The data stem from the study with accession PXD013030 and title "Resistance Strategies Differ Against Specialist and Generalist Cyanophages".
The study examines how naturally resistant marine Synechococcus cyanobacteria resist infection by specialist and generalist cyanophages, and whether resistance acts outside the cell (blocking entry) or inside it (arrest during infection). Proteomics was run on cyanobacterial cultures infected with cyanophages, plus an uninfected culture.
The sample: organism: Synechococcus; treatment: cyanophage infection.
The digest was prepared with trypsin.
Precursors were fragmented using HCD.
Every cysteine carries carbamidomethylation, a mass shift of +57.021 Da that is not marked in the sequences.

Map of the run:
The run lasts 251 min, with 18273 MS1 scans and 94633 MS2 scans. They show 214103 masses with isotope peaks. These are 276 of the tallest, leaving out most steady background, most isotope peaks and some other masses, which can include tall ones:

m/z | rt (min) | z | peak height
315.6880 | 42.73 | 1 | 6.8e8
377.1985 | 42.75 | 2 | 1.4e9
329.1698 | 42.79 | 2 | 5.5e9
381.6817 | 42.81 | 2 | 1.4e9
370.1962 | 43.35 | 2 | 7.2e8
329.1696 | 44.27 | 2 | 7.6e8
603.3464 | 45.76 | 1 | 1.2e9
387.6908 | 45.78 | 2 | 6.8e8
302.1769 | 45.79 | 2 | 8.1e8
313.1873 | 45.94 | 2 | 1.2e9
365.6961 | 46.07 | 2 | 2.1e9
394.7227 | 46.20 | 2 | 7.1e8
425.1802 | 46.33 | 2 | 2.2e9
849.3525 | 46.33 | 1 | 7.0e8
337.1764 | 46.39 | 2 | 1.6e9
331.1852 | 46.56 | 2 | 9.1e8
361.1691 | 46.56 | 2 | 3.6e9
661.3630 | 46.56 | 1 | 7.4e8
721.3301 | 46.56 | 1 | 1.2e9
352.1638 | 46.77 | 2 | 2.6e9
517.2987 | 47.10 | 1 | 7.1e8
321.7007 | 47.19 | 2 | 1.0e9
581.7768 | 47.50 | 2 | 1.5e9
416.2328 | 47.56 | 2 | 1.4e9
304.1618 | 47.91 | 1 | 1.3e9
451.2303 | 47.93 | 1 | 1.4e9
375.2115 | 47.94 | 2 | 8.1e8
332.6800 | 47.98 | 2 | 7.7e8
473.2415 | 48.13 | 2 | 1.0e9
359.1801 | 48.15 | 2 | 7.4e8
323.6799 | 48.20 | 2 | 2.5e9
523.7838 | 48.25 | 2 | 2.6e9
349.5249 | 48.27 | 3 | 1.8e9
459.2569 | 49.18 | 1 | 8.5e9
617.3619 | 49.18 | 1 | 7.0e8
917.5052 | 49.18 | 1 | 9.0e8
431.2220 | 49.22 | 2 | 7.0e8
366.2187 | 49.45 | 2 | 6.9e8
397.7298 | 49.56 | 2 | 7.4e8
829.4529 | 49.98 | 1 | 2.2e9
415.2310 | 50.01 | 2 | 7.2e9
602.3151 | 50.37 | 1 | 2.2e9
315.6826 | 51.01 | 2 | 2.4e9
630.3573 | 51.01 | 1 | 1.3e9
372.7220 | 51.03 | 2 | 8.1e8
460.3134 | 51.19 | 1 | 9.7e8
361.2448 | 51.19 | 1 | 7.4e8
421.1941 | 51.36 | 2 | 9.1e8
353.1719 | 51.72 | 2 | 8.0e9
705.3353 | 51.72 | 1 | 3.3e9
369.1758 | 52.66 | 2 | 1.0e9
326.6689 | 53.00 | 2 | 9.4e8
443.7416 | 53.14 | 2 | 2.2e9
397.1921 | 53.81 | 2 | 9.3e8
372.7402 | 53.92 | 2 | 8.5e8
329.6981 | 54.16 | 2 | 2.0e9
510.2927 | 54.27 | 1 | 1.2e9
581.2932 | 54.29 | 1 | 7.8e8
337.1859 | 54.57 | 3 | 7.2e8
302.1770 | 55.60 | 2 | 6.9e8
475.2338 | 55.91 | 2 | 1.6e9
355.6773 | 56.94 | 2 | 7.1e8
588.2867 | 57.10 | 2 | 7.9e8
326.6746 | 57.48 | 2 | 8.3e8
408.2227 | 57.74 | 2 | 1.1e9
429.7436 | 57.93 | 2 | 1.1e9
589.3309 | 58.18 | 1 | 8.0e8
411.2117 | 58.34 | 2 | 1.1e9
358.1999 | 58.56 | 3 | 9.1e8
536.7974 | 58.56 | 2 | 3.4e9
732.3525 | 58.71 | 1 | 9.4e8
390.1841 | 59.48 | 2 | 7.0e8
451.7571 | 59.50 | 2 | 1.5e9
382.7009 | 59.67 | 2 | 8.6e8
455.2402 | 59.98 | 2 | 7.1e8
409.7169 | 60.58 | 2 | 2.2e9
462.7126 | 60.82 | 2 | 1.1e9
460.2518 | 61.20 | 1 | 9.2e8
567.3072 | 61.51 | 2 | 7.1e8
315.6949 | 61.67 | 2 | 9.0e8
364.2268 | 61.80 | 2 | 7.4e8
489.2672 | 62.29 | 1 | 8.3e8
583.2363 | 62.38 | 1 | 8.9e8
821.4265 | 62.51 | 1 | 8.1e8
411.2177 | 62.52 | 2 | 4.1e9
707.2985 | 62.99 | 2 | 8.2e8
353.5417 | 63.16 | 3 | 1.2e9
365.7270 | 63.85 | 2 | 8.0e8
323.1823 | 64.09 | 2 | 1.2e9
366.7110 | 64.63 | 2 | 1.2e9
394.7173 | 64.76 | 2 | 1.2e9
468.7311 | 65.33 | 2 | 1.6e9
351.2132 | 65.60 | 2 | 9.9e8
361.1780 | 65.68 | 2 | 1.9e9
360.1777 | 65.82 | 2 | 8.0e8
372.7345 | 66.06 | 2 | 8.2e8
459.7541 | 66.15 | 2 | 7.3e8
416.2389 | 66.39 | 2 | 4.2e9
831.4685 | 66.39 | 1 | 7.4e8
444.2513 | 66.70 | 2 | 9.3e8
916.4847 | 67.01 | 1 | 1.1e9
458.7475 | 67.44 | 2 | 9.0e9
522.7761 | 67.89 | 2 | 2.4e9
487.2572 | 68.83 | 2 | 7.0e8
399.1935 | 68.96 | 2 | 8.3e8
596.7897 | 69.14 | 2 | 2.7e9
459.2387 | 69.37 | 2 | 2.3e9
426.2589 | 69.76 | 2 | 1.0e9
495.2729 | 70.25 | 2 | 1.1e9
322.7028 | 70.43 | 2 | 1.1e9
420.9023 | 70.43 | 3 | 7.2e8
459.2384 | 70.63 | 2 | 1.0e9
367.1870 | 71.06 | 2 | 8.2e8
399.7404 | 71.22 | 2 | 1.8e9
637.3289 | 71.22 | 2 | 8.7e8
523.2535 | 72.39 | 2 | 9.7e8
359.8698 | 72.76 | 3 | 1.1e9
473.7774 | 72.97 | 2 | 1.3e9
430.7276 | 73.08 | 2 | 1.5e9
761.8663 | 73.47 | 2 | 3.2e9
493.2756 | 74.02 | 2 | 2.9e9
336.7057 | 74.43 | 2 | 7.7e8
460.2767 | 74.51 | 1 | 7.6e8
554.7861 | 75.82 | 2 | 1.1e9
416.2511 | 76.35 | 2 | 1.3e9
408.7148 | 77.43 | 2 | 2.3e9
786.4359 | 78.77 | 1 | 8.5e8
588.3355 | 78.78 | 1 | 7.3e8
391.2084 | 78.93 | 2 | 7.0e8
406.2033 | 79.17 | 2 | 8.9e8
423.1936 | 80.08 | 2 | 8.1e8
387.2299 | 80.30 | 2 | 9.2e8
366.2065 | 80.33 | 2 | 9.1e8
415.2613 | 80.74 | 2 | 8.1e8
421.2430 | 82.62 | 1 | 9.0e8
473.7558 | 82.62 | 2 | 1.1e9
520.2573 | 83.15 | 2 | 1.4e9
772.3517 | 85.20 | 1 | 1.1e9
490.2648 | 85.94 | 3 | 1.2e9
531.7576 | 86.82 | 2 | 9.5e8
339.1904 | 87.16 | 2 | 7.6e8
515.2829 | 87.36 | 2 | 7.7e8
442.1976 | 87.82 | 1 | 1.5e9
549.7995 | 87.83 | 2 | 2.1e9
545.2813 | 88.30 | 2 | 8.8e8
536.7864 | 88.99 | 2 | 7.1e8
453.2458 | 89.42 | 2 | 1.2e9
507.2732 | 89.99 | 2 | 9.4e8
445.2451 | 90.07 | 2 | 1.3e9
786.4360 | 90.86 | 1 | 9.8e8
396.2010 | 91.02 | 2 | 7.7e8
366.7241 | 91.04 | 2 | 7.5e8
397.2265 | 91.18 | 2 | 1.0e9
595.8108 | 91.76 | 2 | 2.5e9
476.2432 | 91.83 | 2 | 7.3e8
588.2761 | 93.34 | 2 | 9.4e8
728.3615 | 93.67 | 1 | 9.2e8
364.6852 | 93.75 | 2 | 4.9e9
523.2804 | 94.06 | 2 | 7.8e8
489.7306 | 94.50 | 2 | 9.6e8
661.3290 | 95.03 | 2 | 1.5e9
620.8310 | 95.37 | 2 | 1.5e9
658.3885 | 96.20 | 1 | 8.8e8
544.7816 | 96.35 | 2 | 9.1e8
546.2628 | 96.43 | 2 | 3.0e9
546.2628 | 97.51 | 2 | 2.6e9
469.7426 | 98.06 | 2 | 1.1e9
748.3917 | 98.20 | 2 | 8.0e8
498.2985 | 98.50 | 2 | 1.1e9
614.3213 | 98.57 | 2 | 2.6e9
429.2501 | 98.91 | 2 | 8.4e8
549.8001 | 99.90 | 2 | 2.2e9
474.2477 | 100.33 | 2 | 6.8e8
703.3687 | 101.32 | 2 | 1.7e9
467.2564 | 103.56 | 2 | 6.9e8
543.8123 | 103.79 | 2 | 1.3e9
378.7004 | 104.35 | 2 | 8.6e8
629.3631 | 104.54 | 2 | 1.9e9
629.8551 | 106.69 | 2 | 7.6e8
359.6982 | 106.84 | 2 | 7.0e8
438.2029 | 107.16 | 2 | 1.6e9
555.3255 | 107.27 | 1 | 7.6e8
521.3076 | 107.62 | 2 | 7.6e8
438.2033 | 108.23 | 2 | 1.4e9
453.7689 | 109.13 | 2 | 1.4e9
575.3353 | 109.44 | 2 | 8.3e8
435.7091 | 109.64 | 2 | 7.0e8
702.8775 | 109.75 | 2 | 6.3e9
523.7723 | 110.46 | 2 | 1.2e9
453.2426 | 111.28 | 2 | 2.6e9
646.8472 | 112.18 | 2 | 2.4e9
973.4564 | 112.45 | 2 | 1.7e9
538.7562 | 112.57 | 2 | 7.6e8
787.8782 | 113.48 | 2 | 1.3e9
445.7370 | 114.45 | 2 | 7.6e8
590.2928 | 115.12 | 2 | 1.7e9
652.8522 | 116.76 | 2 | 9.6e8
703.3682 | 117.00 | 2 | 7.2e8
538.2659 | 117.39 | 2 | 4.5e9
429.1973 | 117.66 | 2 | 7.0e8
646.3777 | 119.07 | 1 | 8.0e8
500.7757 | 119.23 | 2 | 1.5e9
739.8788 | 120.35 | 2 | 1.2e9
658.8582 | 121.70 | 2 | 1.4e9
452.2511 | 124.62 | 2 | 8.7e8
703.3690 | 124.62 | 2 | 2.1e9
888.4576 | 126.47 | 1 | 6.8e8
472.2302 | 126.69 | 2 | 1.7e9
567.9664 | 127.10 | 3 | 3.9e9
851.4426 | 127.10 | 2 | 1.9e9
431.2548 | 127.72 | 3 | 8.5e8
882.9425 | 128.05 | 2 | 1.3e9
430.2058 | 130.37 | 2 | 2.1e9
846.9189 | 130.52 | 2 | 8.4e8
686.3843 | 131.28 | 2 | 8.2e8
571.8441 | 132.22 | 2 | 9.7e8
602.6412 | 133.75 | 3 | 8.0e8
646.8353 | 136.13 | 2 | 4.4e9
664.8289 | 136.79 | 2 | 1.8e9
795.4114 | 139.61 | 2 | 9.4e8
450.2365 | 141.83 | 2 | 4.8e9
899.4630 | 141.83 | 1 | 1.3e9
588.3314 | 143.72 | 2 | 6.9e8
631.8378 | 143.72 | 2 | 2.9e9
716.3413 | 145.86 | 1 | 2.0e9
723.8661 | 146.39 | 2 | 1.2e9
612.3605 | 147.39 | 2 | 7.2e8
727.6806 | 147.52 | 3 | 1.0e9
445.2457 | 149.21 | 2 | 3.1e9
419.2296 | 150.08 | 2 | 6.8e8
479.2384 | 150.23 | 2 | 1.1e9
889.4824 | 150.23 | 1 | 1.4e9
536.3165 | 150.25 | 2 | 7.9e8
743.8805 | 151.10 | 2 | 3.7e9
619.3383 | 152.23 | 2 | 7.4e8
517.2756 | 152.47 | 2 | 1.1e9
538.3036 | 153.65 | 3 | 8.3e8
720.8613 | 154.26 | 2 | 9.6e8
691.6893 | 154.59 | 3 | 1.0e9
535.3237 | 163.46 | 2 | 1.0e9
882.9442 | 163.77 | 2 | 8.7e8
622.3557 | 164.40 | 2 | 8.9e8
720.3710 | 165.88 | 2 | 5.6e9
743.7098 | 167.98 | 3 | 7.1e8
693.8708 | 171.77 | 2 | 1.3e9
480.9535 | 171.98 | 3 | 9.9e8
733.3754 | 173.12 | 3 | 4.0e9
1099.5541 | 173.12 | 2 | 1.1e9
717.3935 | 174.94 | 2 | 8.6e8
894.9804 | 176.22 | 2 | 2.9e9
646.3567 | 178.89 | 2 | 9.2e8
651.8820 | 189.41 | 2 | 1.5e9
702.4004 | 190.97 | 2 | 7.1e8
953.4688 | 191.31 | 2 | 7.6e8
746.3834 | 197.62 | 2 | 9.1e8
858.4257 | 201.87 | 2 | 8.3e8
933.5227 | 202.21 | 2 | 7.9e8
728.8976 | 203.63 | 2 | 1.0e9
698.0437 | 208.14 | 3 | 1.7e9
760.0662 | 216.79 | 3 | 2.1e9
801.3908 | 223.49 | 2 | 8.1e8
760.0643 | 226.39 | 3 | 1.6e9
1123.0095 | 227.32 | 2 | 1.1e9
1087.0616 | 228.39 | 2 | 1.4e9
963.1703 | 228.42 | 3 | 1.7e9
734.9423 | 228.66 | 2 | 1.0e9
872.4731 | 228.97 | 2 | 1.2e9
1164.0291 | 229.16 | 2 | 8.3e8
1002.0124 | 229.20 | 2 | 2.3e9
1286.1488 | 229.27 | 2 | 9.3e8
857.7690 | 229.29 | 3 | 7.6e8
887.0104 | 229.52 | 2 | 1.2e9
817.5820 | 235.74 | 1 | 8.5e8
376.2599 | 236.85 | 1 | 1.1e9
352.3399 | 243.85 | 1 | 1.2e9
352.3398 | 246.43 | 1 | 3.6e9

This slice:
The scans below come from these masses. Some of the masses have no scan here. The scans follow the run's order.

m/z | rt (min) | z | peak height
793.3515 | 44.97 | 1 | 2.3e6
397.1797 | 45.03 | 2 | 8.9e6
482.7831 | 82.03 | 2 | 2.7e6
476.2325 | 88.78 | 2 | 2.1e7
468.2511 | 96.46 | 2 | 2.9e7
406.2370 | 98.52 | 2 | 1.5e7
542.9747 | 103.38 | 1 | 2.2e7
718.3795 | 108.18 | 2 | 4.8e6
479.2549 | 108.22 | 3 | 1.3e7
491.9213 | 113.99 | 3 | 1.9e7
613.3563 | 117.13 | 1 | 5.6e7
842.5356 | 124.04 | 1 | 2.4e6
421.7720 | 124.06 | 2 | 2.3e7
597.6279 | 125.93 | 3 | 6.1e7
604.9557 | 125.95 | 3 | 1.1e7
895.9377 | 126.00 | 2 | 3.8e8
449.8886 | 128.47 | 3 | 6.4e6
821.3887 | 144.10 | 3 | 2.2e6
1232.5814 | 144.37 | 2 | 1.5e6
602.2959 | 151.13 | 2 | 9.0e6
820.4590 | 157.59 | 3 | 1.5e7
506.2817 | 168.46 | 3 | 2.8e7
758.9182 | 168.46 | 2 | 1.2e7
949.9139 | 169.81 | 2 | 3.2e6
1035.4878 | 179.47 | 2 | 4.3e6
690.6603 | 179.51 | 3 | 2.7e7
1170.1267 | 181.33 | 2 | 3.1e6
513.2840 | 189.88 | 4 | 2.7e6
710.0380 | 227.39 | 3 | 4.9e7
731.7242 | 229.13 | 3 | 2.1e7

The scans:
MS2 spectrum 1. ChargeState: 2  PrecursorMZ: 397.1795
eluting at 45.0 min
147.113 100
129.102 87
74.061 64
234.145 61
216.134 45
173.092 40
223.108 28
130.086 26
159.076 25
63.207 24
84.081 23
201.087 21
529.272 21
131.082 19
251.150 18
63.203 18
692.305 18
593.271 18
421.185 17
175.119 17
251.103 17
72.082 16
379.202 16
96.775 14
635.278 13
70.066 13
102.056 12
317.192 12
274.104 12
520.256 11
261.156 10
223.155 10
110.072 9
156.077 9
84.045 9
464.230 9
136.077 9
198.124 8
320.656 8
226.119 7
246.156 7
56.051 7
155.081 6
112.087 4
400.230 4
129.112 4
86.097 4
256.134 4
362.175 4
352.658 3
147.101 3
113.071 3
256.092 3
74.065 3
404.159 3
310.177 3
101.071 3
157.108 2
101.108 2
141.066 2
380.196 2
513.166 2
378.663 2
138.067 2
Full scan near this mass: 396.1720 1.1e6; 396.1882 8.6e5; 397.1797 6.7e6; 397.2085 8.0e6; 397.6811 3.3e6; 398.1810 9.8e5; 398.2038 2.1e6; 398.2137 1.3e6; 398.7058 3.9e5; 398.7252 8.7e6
Best hit: TGDVCNK
Assignment confidence: 99%
Peaks accounted for:
mz,ion
147.113,y1
261.156,y2
421.185,y3
520.256,y4
635.278,y5
692.305,y6
159.076,b2
274.104,b3
129.102,y1-H2O
130.086,y1-NH3
404.159,y3-NH3
141.066,b2-H2O
256.092,b3-H2O
74.061,a1
131.082,a2
72.082,Imm-V
84.081,Imm-K-NH3
101.108,Imm-K

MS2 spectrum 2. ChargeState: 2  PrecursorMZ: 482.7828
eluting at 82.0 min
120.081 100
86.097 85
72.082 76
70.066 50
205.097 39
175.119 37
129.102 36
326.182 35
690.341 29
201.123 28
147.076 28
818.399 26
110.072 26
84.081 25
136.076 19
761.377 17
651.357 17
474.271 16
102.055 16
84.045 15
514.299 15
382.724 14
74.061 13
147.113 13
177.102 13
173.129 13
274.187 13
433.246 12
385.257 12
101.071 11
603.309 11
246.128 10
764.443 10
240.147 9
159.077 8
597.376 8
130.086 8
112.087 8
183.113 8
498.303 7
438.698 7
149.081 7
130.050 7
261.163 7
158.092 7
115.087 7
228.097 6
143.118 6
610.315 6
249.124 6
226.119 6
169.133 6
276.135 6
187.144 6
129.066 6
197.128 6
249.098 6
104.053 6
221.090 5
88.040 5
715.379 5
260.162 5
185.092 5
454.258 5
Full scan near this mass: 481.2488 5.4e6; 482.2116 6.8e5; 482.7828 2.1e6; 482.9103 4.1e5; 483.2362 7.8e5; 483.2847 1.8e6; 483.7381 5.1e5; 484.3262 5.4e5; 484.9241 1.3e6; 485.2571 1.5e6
Best hit: VTLHEPIR
Assignment confidence: 99%
Peaks accounted for:
mz,ion
175.119,y1
385.257,y3
514.299,y4
651.357,y5
326.182,y5^2
764.443,y6
382.724,y6^2
433.246,y7^2
201.123,b2
158.092,y1-NH3
183.113,b2-H2O
173.129,a2
474.271,p-NH3^2
70.066,Imm-P
72.082,Imm-V
74.061,Imm-T
84.045,Imm-E-H2O
86.097,Imm-L/I
102.055,Imm-E
110.072,Imm-H
112.087,Imm-R-NH3

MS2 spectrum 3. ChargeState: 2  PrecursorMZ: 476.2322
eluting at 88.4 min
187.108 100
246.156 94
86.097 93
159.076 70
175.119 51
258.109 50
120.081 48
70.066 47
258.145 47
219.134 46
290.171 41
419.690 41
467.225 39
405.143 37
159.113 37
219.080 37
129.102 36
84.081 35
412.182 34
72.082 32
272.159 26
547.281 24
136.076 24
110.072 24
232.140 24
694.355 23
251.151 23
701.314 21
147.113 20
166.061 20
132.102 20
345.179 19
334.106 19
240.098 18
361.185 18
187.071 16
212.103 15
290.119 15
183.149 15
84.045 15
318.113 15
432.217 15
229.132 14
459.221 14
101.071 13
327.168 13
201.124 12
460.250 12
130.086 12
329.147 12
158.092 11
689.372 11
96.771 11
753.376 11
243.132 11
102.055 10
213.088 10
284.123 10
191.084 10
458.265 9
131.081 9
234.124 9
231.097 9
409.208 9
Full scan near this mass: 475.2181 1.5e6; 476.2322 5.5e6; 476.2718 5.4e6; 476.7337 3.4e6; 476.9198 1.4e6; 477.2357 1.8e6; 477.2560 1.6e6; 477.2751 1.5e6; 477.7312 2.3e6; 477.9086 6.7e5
Best hit: QEFSVEGR
Assignment confidence: 95%
Peaks accounted for:
mz,ion
175.119,y1
232.140,y2
361.185,y3
460.250,y4
547.281,y5
694.355,y6
258.109,b2
158.092,y1-NH3
240.098,b2-H2O
101.071,a1
467.225,p-H2O^2
72.082,Imm-V
84.045,Imm-E-H2O
102.055,Imm-E
120.081,Imm-F

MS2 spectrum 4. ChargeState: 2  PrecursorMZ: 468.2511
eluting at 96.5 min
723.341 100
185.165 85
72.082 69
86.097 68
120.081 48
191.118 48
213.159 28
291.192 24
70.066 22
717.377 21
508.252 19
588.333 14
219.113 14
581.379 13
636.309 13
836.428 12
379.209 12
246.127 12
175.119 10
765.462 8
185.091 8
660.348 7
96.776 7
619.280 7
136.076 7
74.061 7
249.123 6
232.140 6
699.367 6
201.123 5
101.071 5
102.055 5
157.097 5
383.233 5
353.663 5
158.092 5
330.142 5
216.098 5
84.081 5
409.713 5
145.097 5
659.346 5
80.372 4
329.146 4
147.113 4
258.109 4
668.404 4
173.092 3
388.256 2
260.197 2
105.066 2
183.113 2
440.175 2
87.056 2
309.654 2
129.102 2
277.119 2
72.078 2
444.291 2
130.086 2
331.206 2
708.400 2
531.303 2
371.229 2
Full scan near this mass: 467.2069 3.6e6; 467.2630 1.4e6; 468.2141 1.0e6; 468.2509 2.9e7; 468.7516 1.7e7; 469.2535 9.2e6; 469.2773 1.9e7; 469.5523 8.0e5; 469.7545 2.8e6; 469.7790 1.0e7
Best hit: VLSQEFGR
Assignment confidence: 99%
Peaks accounted for:
mz,ion
175.119,y1
232.140,y2
379.209,y3
508.252,y4
636.309,y5
723.341,y6
836.428,y7
213.159,b2
158.092,y1-NH3
619.280,y5-NH3
309.654,y5-H2O^2
353.663,y6-NH3^2
409.713,y7-H2O^2
185.165,a2
183.113,LS-H2O internal
201.123,LS internal
216.098,SQ internal
249.123,EF-CO internal
258.109,QE internal
277.119,EF internal
72.082,Imm-V
86.097,Imm-L/I
101.071,Imm-Q
102.055,Imm-E
120.081,Imm-F

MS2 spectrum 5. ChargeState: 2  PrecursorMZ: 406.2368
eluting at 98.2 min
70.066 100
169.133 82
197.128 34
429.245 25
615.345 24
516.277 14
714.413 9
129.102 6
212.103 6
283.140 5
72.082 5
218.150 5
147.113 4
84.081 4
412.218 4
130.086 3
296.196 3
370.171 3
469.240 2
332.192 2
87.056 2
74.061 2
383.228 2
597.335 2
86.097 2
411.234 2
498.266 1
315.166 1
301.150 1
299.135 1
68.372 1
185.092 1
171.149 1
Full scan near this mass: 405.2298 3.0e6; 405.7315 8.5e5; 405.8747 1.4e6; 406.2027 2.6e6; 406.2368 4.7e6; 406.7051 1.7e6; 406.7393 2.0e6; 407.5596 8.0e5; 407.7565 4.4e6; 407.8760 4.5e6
Best hit: PVVSPNAK
Assignment confidence: 99%
Peaks accounted for:
mz,ion
147.113,y1
218.150,y2
332.192,y3
429.245,y4
516.277,y5
615.345,y6
714.413,y7
197.128,b2
296.196,b3
383.228,b4
129.102,y1-H2O
130.086,y1-NH3
315.166,y3-NH3
411.234,y4-H2O
412.218,y4-NH3
498.266,y5-H2O
597.335,y6-H2O
169.133,a2
185.092,SP internal
212.103,PN internal
283.140,PNA internal
299.135,SPN internal
370.171,SPNA internal
70.066,Imm-P
72.082,Imm-V
84.081,Imm-K-NH3
87.056,Imm-N

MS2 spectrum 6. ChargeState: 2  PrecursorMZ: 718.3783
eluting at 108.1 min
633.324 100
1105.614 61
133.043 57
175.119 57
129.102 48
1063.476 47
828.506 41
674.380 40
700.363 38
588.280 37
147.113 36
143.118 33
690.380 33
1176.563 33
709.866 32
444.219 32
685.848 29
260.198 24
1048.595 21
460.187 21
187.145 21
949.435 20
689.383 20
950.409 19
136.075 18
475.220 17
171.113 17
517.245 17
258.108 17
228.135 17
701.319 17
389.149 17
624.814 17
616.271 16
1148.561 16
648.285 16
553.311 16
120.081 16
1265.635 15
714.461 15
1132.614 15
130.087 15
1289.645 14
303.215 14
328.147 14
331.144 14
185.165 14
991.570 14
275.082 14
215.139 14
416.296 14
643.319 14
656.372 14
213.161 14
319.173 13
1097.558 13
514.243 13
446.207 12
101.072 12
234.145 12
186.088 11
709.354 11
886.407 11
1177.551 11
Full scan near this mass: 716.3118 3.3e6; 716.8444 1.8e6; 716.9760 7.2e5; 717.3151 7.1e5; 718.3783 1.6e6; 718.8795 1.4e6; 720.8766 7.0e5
Best hit: GLCGGYNANIIKR
Assignment confidence: 99%
Peaks accounted for:
mz,ion
175.119,y1
303.215,y2
416.296,y3
714.461,y6
828.506,y7
991.570,y8
1048.595,y9
1105.614,y10
553.311,y10^2
1265.635,y11
633.324,y11^2
171.113,b2
331.144,b3
624.814,y11-NH3^2
143.118,a2
709.866,p-NH3^2
275.082,CGG internal
133.043,Imm-C(cam)
136.075,Imm-Y

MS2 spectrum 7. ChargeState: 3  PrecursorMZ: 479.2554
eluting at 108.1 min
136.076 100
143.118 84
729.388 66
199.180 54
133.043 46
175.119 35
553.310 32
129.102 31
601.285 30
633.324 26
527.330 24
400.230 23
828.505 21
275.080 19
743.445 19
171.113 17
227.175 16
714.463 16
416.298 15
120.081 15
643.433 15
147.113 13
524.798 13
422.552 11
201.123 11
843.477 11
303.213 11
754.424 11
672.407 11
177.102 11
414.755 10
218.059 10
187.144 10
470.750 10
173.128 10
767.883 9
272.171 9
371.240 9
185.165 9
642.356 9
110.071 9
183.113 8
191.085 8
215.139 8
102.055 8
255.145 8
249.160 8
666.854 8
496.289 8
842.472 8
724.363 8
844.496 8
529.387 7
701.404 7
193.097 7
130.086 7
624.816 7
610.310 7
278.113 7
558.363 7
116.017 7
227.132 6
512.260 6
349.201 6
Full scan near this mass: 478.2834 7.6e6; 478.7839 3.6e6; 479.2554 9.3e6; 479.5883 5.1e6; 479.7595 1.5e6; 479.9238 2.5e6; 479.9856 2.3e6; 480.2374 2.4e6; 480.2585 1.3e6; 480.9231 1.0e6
The same neutral mass as scan 6, at another charge and at about the same time. Shared peaks include that scan's b2, y1, y2, y3, y6, y7, y10^2 and y11^2.
Best hit: GLCGGYNANIIKR
Assignment confidence: 99%
Peaks accounted for:
mz,ion
175.119,y1
303.213,y2
416.298,y3
529.387,y4
714.463,y6
828.505,y7
414.755,y7^2
496.289,y8^2
524.798,y9^2
553.310,y10^2
633.324,y11^2
422.552,y11^3
171.113,b2
624.816,y11-NH3^2
143.118,a2
275.080,CGG internal
278.113,GGY internal
133.043,Imm-C(cam)
136.076,Imm-Y

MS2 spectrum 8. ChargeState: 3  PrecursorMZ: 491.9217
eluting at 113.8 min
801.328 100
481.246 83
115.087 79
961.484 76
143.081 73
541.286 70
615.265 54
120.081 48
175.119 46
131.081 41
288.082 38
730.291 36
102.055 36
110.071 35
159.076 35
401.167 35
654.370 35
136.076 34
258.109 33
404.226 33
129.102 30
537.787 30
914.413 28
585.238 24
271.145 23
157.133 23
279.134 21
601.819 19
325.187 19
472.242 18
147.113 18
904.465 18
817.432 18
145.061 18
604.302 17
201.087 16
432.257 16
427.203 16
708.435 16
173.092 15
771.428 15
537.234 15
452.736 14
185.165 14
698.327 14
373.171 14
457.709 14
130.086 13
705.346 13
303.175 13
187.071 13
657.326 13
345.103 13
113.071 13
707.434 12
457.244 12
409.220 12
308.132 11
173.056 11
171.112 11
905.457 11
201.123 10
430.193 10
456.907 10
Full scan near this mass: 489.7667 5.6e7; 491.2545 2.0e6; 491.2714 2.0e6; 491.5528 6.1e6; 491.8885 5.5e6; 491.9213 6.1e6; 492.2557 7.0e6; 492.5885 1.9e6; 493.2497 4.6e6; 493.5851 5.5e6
Best hit: AAEGAIGSYIHTGAR
Assignment confidence: 99%
Peaks accounted for:
mz,ion
175.119,y1
303.175,y3
404.226,y4
541.286,y5
271.145,y5^2
654.370,y6
817.432,y7
409.220,y7^2
904.465,y8
452.736,y8^2
961.484,y9
481.246,y9^2
537.787,y10^2
601.819,y12^2
143.081,b2
657.326,b8
472.242,y9-H2O^2
115.087,a2
131.081,TG-CO internal
145.061,GS internal
159.076,TG internal
171.112,IG internal
173.092,AE-CO internal
187.071,EG internal
201.087,AE internal
258.109,AEG internal
102.055,Imm-E
110.071,Imm-H
136.076,Imm-Y

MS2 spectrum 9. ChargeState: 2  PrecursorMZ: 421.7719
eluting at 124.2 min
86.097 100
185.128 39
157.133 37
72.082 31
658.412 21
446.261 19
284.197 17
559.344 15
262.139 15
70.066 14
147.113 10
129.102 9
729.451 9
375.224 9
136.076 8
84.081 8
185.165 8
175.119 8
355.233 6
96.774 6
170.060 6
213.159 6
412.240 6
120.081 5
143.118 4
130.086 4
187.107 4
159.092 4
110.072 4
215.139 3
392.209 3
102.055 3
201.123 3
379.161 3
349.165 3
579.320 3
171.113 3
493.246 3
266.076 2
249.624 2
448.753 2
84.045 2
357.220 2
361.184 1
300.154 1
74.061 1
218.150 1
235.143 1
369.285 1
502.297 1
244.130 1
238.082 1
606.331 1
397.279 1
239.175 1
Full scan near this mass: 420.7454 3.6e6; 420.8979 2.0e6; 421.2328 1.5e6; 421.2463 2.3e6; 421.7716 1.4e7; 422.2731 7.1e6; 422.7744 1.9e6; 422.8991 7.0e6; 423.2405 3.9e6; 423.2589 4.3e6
Best hit: LAVIAIDK
Assignment confidence: 99%
Peaks accounted for:
mz,ion
147.113,y1
262.139,y2
375.224,y3
446.261,y4
559.344,y5
658.412,y6
729.451,y7
185.128,b2
284.197,b3
397.279,b4
129.102,y1-H2O
130.086,y1-NH3
244.130,y2-H2O
157.133,a2
369.285,a4
143.118,AV-CO internal
171.113,AV internal
185.165,VI-CO internal
213.159,VI internal
300.154,AID internal
355.233,AVIA internal
72.082,Imm-V
84.081,Imm-K-NH3
86.097,Imm-L/I

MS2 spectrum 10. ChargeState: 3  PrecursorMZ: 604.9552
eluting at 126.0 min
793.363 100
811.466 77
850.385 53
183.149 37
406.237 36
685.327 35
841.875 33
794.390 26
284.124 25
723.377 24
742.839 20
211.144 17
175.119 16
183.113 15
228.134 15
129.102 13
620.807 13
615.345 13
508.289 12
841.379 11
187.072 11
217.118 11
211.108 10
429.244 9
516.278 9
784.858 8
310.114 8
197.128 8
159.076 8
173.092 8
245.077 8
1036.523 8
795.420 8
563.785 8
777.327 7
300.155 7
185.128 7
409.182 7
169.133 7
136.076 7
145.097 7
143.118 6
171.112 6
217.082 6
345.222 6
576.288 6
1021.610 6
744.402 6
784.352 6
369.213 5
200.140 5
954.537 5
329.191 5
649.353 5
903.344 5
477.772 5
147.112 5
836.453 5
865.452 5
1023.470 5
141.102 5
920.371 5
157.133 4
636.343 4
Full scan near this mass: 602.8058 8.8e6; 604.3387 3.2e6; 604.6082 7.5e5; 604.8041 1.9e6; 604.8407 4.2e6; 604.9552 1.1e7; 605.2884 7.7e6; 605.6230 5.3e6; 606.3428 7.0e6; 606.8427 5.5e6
Best hit: not identified

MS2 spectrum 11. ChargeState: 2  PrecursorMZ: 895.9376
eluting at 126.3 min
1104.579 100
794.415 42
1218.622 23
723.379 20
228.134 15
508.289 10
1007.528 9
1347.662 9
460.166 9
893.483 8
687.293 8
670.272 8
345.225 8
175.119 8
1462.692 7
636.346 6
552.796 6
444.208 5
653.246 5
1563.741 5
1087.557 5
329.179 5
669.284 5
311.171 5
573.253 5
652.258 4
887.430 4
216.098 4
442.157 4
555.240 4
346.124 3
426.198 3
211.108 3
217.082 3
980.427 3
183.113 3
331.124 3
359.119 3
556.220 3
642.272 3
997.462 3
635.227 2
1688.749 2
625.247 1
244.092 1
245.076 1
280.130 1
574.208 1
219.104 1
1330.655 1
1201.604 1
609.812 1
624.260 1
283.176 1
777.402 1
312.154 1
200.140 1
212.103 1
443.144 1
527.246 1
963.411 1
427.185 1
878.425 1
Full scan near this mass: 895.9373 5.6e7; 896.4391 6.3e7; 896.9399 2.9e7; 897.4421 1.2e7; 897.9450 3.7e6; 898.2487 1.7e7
Best hit: LNTDENPNVASQYGIR
Assignment confidence: 99%
Peaks accounted for:
mz,ion
175.119,y1
345.225,y3
508.289,y4
636.346,y5
723.379,y6
794.415,y7
893.483,y8
1007.528,y9
1104.579,y10
552.796,y10^2
1218.622,y11
609.812,y11^2
1347.662,y12
1462.692,y13
1563.741,y14
228.134,b2
329.179,b3
444.208,b4
573.253,b5
687.293,b6
997.462,b9
1087.557,y10-NH3
1201.604,y11-NH3
211.108,b2-NH3
311.171,b3-H2O
312.154,b3-NH3
426.198,b4-H2O
427.185,b4-NH3
555.240,b5-H2O
556.220,b5-NH3
669.284,b6-H2O
670.272,b6-NH3
980.427,b9-NH3
200.140,a2
887.430,p-NH3^2
212.103,NP internal
216.098,NT internal
217.082,TD internal
244.092,EN internal
245.076,DE internal
331.124,NTD internal
346.124,TDE internal
359.119,DEN internal
460.166,NTDE internal

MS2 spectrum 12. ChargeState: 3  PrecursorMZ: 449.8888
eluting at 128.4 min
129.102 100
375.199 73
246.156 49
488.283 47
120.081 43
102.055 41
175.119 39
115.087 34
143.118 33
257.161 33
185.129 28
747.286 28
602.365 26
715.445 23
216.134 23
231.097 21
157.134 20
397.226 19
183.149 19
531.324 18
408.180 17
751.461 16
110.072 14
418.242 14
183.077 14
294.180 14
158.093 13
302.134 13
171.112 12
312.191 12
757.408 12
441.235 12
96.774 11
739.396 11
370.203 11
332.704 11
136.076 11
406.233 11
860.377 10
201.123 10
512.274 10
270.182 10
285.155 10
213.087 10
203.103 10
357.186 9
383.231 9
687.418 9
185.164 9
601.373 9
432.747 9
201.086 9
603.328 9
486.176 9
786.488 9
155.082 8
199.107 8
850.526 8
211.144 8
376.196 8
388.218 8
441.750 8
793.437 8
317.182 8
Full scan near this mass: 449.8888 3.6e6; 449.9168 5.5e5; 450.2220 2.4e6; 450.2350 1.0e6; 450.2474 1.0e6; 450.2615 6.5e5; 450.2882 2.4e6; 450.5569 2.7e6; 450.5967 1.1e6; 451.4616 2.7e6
Best hit: CSHTFNLLEAR
Assignment confidence: 99%
Peaks accounted for:
mz,ion
175.119,y1
246.156,y2
375.199,y3
488.283,y4
486.176,b4
747.286,b6
860.377,b7
158.093,y1-NH3
357.186,y3-H2O
102.055,Imm-E
110.072,Imm-H
120.081,Imm-F

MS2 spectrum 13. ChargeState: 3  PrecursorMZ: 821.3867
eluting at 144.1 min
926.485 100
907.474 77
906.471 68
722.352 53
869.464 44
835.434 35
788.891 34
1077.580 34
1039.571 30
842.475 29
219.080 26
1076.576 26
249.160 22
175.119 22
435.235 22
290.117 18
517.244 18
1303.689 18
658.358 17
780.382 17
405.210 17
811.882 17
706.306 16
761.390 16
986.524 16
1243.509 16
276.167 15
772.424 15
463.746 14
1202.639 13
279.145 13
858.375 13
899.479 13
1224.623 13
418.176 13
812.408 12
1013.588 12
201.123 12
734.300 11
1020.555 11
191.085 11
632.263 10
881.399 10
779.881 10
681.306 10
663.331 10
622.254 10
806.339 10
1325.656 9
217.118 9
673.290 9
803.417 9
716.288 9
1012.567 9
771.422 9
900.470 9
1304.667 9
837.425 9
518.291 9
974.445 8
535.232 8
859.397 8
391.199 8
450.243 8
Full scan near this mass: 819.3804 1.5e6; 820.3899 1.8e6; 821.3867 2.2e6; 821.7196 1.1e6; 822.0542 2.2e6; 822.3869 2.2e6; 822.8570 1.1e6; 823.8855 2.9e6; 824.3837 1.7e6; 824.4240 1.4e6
Best hit: MAAQ(+0.98)VEDGPCVTYIGPGGAGHFVK
Assignment confidence: 70%
Competing matches: MAAQVEDGPCVTYIGPGGAGHFVK at M+1, probability 20%
Deamidation and a 13C precursor both add about 1 Da.
Peaks accounted for (top candidate):
mz,ion
869.464,y9
435.235,y9^2
926.485,y10
463.746,y10^2
1039.571,y11
1202.639,y12
1303.689,y13
1243.509,b12-NH3

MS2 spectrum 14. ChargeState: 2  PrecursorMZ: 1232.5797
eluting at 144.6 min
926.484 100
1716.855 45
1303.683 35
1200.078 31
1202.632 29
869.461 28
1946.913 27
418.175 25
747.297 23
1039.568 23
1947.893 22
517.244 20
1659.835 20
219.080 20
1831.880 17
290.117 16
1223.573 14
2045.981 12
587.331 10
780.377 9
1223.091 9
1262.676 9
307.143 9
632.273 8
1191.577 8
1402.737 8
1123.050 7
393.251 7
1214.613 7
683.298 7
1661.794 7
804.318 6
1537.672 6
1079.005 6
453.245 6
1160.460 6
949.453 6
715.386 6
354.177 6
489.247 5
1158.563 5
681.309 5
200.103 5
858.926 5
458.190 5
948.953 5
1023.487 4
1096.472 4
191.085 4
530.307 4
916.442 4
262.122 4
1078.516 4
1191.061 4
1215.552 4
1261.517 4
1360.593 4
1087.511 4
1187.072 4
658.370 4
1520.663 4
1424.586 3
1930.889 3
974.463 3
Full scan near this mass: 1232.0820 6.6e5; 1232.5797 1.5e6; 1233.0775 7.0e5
Best hit: MAAQ(+0.98)VEDGPCVTYIGPGGAGHFVK at M+2
Assignment confidence: 70%
Competing matches: MAAQVEDGPCVTYIGPGGAGHFVK at M+3, probability 15%
Deamidation and a 13C precursor both add about 1 Da.
Peaks accounted for (top candidate):
mz,ion
393.251,y3
530.307,y4
587.331,y5
658.370,y6
715.386,y7
869.461,y9
926.484,y10
1039.568,y11
1202.632,y12
1303.683,y13
1402.737,y14
1659.835,y16
1716.855,y17
858.926,y17^2
1831.880,y18
916.442,y18^2

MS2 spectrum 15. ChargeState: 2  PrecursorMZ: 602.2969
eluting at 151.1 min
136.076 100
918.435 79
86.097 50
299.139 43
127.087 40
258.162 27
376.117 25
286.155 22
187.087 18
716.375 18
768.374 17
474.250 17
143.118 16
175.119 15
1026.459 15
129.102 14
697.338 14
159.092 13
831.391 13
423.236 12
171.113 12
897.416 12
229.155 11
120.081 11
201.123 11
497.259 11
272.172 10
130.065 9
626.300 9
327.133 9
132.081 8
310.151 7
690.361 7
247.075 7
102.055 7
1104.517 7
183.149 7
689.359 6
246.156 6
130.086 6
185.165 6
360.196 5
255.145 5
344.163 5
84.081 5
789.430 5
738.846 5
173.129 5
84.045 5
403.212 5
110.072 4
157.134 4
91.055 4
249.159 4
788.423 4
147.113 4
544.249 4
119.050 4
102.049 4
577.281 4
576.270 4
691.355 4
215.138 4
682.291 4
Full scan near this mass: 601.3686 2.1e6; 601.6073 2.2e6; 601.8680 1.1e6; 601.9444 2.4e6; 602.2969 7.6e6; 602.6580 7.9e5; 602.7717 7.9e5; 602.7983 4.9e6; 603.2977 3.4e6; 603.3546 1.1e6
Best hit: VWSDLEAMPR
Assignment confidence: 99%
Peaks accounted for:
mz,ion
175.119,y1
272.172,y2
403.212,y3
474.250,y4
716.375,y6
918.435,y8
1104.517,y9
286.155,b2
255.145,y2-NH3
544.249,y9-NH3^2
258.162,a2
84.045,Imm-E-H2O
86.097,Imm-L/I
102.055,Imm-E
159.092,Imm-W

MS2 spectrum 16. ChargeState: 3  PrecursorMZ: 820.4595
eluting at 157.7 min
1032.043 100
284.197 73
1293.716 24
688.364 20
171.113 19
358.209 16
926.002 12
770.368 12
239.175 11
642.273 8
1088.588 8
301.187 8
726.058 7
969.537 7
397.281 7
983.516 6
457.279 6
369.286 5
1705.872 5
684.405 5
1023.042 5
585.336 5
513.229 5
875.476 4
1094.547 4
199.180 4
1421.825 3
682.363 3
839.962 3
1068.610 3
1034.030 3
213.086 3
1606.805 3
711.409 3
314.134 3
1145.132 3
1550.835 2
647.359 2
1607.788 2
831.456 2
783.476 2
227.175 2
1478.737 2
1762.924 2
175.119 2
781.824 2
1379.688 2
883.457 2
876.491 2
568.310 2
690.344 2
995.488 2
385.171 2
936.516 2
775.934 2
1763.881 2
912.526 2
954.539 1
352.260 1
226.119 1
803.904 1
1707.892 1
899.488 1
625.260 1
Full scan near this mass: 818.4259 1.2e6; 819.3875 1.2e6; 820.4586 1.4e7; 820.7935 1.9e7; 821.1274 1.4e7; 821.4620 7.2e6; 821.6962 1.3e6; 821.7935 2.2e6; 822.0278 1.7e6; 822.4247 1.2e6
Best hit: GILLPDTAKEKPQVGEVVQVGPGK
Assignment confidence: 90%
Peaks accounted for:
mz,ion
301.187,y3
358.209,y4
457.279,y5
585.336,y6
684.405,y7
783.476,y8
912.526,y9
969.537,y10
1068.610,y11
1293.716,y13
647.359,y13^2
1421.825,y14
711.409,y14^2
1550.835,y15
775.934,y15^2
839.962,y16^2
926.002,y18^2
983.516,y19^2
1032.043,y20^2
1088.588,y21^2
1145.132,y22^2
171.113,b2
284.197,b3
397.281,b4
568.310,y6-NH3
831.456,y16-NH3^2
1023.042,y20-H2O^2
369.286,a4
199.180,IL-CO internal
213.086,PD internal
226.119,PQ internal
227.175,IL internal
314.134,PDT internal
385.171,PDTA internal

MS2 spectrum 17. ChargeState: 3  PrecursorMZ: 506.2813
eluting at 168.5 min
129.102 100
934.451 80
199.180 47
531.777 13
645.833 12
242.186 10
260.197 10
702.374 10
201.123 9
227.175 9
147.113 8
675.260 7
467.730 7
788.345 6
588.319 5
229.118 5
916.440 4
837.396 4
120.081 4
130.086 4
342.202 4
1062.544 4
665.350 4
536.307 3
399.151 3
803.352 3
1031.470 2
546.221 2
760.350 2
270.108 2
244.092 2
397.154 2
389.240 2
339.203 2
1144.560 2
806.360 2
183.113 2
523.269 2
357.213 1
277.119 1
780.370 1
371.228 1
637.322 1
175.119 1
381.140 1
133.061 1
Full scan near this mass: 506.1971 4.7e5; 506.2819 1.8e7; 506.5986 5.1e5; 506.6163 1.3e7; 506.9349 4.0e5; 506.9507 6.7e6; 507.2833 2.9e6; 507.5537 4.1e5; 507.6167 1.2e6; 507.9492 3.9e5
Best hit: LLDLKPGDEFEIK
Assignment confidence: 99%
Peaks accounted for:
mz,ion
147.113,y1
260.197,y2
389.240,y3
536.307,y4
665.350,y5
780.370,y6
837.396,y7
934.451,y8
467.730,y8^2
1062.544,y9
531.777,y9^2
588.319,y10^2
645.833,y11^2
702.374,y12^2
227.175,b2
342.202,b3
129.102,y1-H2O
130.086,y1-NH3
242.186,y2-H2O
371.228,y3-H2O
916.440,y8-H2O
523.269,y9-NH3^2
637.322,y11-NH3^2
199.180,a2
201.123,LD-CO internal
229.118,LD internal
270.108,PGD internal
277.119,EF internal
357.213,DLK internal
399.151,PGDE internal
546.221,PGDEF internal
675.260,PGDEFE internal
120.081,Imm-F

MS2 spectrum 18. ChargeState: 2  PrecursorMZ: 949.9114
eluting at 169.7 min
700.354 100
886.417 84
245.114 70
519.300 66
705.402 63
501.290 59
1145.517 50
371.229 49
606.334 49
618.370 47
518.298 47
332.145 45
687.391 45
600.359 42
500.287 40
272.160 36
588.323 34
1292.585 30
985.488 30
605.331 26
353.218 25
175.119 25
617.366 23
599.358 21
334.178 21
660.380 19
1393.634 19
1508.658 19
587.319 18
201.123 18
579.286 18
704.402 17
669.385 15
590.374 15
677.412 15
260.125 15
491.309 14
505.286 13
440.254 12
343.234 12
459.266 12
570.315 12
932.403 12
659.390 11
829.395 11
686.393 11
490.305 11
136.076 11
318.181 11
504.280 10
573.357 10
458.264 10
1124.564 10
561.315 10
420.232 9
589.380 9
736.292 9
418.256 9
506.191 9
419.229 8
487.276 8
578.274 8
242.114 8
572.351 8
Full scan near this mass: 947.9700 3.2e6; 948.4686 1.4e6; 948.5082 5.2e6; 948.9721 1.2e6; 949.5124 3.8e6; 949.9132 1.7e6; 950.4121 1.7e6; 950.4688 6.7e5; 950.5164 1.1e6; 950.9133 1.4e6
Best hit: TGTMDTFCVGEPWNQR
Assignment confidence: 99%
Peaks accounted for:
mz,ion
175.119,y1
700.354,y5
829.395,y6
886.417,y7
985.488,y8
1145.517,y9
1292.585,y10
1393.634,y11
1508.658,y12
260.125,b3
506.191,b5
242.114,b3-H2O
736.292,b7-H2O

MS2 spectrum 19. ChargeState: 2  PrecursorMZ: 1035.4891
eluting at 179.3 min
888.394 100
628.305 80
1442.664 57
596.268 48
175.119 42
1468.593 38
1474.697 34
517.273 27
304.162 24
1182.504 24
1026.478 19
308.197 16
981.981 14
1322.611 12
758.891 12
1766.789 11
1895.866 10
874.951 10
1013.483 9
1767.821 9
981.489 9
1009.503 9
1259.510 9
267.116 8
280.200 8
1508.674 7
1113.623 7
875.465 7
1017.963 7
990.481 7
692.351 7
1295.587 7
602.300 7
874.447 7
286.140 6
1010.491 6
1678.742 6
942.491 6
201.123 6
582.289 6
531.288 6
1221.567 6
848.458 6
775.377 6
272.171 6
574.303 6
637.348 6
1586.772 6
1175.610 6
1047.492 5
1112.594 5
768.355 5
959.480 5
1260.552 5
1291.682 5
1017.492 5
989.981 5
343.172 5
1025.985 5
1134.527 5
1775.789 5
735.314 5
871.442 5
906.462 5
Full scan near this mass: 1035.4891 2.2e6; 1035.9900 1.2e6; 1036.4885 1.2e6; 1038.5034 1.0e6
Best hit: GREGIDFLPLTCDYEER
Assignment confidence: 90%
Peaks accounted for:
mz,ion
175.119,y1
304.162,y2
596.268,y4
1182.504,y9
1295.587,y10
1442.664,y11
343.172,b3
628.305,b6
775.377,b7
1474.697,b13
1766.789,b15
1895.866,b16
871.442,b8-NH3
1026.478,p-H2O^2
286.140,GID internal

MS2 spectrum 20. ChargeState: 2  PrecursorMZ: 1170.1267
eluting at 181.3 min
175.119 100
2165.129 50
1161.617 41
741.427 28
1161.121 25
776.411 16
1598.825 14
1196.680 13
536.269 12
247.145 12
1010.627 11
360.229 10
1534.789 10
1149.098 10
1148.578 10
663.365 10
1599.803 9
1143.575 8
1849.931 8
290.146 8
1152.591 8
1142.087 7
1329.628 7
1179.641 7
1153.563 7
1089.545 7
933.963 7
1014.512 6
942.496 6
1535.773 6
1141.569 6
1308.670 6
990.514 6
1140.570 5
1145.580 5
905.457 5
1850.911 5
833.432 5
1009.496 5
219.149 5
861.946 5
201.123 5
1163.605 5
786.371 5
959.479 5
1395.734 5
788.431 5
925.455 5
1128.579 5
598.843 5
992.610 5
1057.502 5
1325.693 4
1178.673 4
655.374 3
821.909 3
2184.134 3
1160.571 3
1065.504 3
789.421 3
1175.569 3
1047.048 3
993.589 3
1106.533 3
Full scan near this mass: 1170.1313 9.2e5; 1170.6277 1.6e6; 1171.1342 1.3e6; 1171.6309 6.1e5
Best hit: not identified

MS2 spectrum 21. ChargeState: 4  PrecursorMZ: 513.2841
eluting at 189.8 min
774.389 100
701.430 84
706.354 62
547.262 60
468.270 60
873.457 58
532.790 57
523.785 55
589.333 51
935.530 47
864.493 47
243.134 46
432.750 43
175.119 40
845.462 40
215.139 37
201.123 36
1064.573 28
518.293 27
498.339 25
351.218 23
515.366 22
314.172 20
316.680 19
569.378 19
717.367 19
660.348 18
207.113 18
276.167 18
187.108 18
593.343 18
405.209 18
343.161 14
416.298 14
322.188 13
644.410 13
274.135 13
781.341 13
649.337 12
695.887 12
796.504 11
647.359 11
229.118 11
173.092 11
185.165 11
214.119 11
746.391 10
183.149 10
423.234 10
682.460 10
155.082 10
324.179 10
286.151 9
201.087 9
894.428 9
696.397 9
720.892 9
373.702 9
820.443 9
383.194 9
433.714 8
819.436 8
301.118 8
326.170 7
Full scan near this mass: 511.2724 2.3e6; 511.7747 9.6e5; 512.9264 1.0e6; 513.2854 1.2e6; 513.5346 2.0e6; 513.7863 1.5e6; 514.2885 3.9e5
Best hit: unassigned

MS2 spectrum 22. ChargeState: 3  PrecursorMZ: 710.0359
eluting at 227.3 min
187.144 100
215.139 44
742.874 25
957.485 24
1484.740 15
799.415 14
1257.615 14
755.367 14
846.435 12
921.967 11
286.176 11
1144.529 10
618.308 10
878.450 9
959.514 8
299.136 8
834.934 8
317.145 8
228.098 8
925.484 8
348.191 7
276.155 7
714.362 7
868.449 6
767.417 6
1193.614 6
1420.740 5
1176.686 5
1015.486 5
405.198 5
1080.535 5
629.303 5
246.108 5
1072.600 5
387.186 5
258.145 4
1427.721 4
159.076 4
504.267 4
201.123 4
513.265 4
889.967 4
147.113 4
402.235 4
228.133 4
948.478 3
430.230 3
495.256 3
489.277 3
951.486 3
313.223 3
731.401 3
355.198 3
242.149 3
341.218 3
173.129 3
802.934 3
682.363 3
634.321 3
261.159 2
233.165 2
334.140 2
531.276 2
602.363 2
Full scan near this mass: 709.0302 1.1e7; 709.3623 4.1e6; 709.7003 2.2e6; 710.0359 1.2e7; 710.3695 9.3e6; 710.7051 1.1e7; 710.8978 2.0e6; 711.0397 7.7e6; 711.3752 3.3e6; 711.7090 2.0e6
Best hit: no peptide assigned

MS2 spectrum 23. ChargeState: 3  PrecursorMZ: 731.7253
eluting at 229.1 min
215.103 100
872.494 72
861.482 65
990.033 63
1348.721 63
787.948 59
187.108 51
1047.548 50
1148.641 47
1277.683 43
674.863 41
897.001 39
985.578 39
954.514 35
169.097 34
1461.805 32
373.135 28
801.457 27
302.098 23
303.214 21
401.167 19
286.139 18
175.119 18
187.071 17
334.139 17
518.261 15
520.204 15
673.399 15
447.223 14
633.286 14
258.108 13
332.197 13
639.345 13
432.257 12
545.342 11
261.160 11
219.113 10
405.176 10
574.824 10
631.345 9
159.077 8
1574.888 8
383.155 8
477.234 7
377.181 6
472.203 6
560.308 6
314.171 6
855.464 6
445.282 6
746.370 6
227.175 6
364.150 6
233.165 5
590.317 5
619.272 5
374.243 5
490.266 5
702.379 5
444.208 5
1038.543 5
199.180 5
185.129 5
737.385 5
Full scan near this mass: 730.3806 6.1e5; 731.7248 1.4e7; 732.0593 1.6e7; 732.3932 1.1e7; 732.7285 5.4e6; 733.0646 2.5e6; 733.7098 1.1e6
Best hit: VDADAFLLAEYIAQQLEKR
Assignment confidence: 99%
Peaks accounted for:
mz,ion
175.119,y1
303.214,y2
432.257,y3
545.342,y4
673.399,y5
801.457,y6
872.494,y7
985.578,y8
1148.641,y9
574.824,y9^2
1277.683,y10
639.345,y10^2
1348.721,y11
674.863,y11^2
1461.805,y12
1574.888,y13
787.948,y13^2
861.482,y14^2
897.001,y15^2
954.514,y16^2
990.033,y17^2
1047.548,y18^2
215.103,b2
286.139,b3
401.167,b4
472.203,b5
619.272,b6
855.464,y7-NH3
1038.543,y18-H2O^2
383.155,b4-H2O
187.108,a2
444.208,a5
159.077,DA-CO internal
185.129,LA internal
187.071,DA internal
199.180,LL-CO internal
219.113,AF internal
227.175,LL internal
233.165,FL-CO internal
258.108,ADA internal
261.160,FL internal
302.098,DAD internal
314.171,LAE internal
332.197,AFL internal
334.139,DAF internal
364.150,AEY internal
373.135,DADA internal
374.243,FLL internal
405.176,ADAF internal
445.282,AFLL internal
447.223,DAFL internal
477.234,LAEY internal

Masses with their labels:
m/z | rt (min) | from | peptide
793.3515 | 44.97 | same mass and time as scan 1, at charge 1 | TGDVCNK
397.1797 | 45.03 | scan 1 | TGDVCNK
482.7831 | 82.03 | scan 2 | VTLHEPIR
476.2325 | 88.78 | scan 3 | QEFSVEGR
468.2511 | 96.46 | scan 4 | VLSQEFGR
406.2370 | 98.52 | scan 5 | PVVSPNAK
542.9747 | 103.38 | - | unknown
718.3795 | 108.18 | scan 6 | GLCGGYNANIIKR
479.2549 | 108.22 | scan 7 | GLCGGYNANIIKR
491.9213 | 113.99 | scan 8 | AAEGAIGSYIHTGAR
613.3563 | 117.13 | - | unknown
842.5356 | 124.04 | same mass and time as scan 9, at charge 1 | LAVIAIDK
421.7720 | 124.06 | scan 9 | LAVIAIDK
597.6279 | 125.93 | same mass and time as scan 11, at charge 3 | LNTDENPNVASQYGIR
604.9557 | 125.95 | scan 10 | unknown
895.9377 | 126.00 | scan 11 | LNTDENPNVASQYGIR
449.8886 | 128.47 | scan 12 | CSHTFNLLEAR
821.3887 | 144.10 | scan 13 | MAAQ(+0.98)VEDGPCVTYIGPGGAGHFVK (uncertain)
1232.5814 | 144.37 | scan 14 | MAAQ(+0.98)VEDGPCVTYIGPGGAGHFVK at M+2 (uncertain)
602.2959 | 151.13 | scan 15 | VWSDLEAMPR
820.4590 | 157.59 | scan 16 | GILLPDTAKEKPQVGEVVQVGPGK
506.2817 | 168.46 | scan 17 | LLDLKPGDEFEIK
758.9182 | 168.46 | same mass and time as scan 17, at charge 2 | LLDLKPGDEFEIK
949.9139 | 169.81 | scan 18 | TGTMDTFCVGEPWNQR
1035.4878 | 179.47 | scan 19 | GREGIDFLPLTCDYEER
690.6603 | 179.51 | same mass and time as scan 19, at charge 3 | GREGIDFLPLTCDYEER
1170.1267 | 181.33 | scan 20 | unknown
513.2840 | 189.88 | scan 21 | unknown
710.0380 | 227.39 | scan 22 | unknown
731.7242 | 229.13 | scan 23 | VDADAFLLAEYIAQQLEKR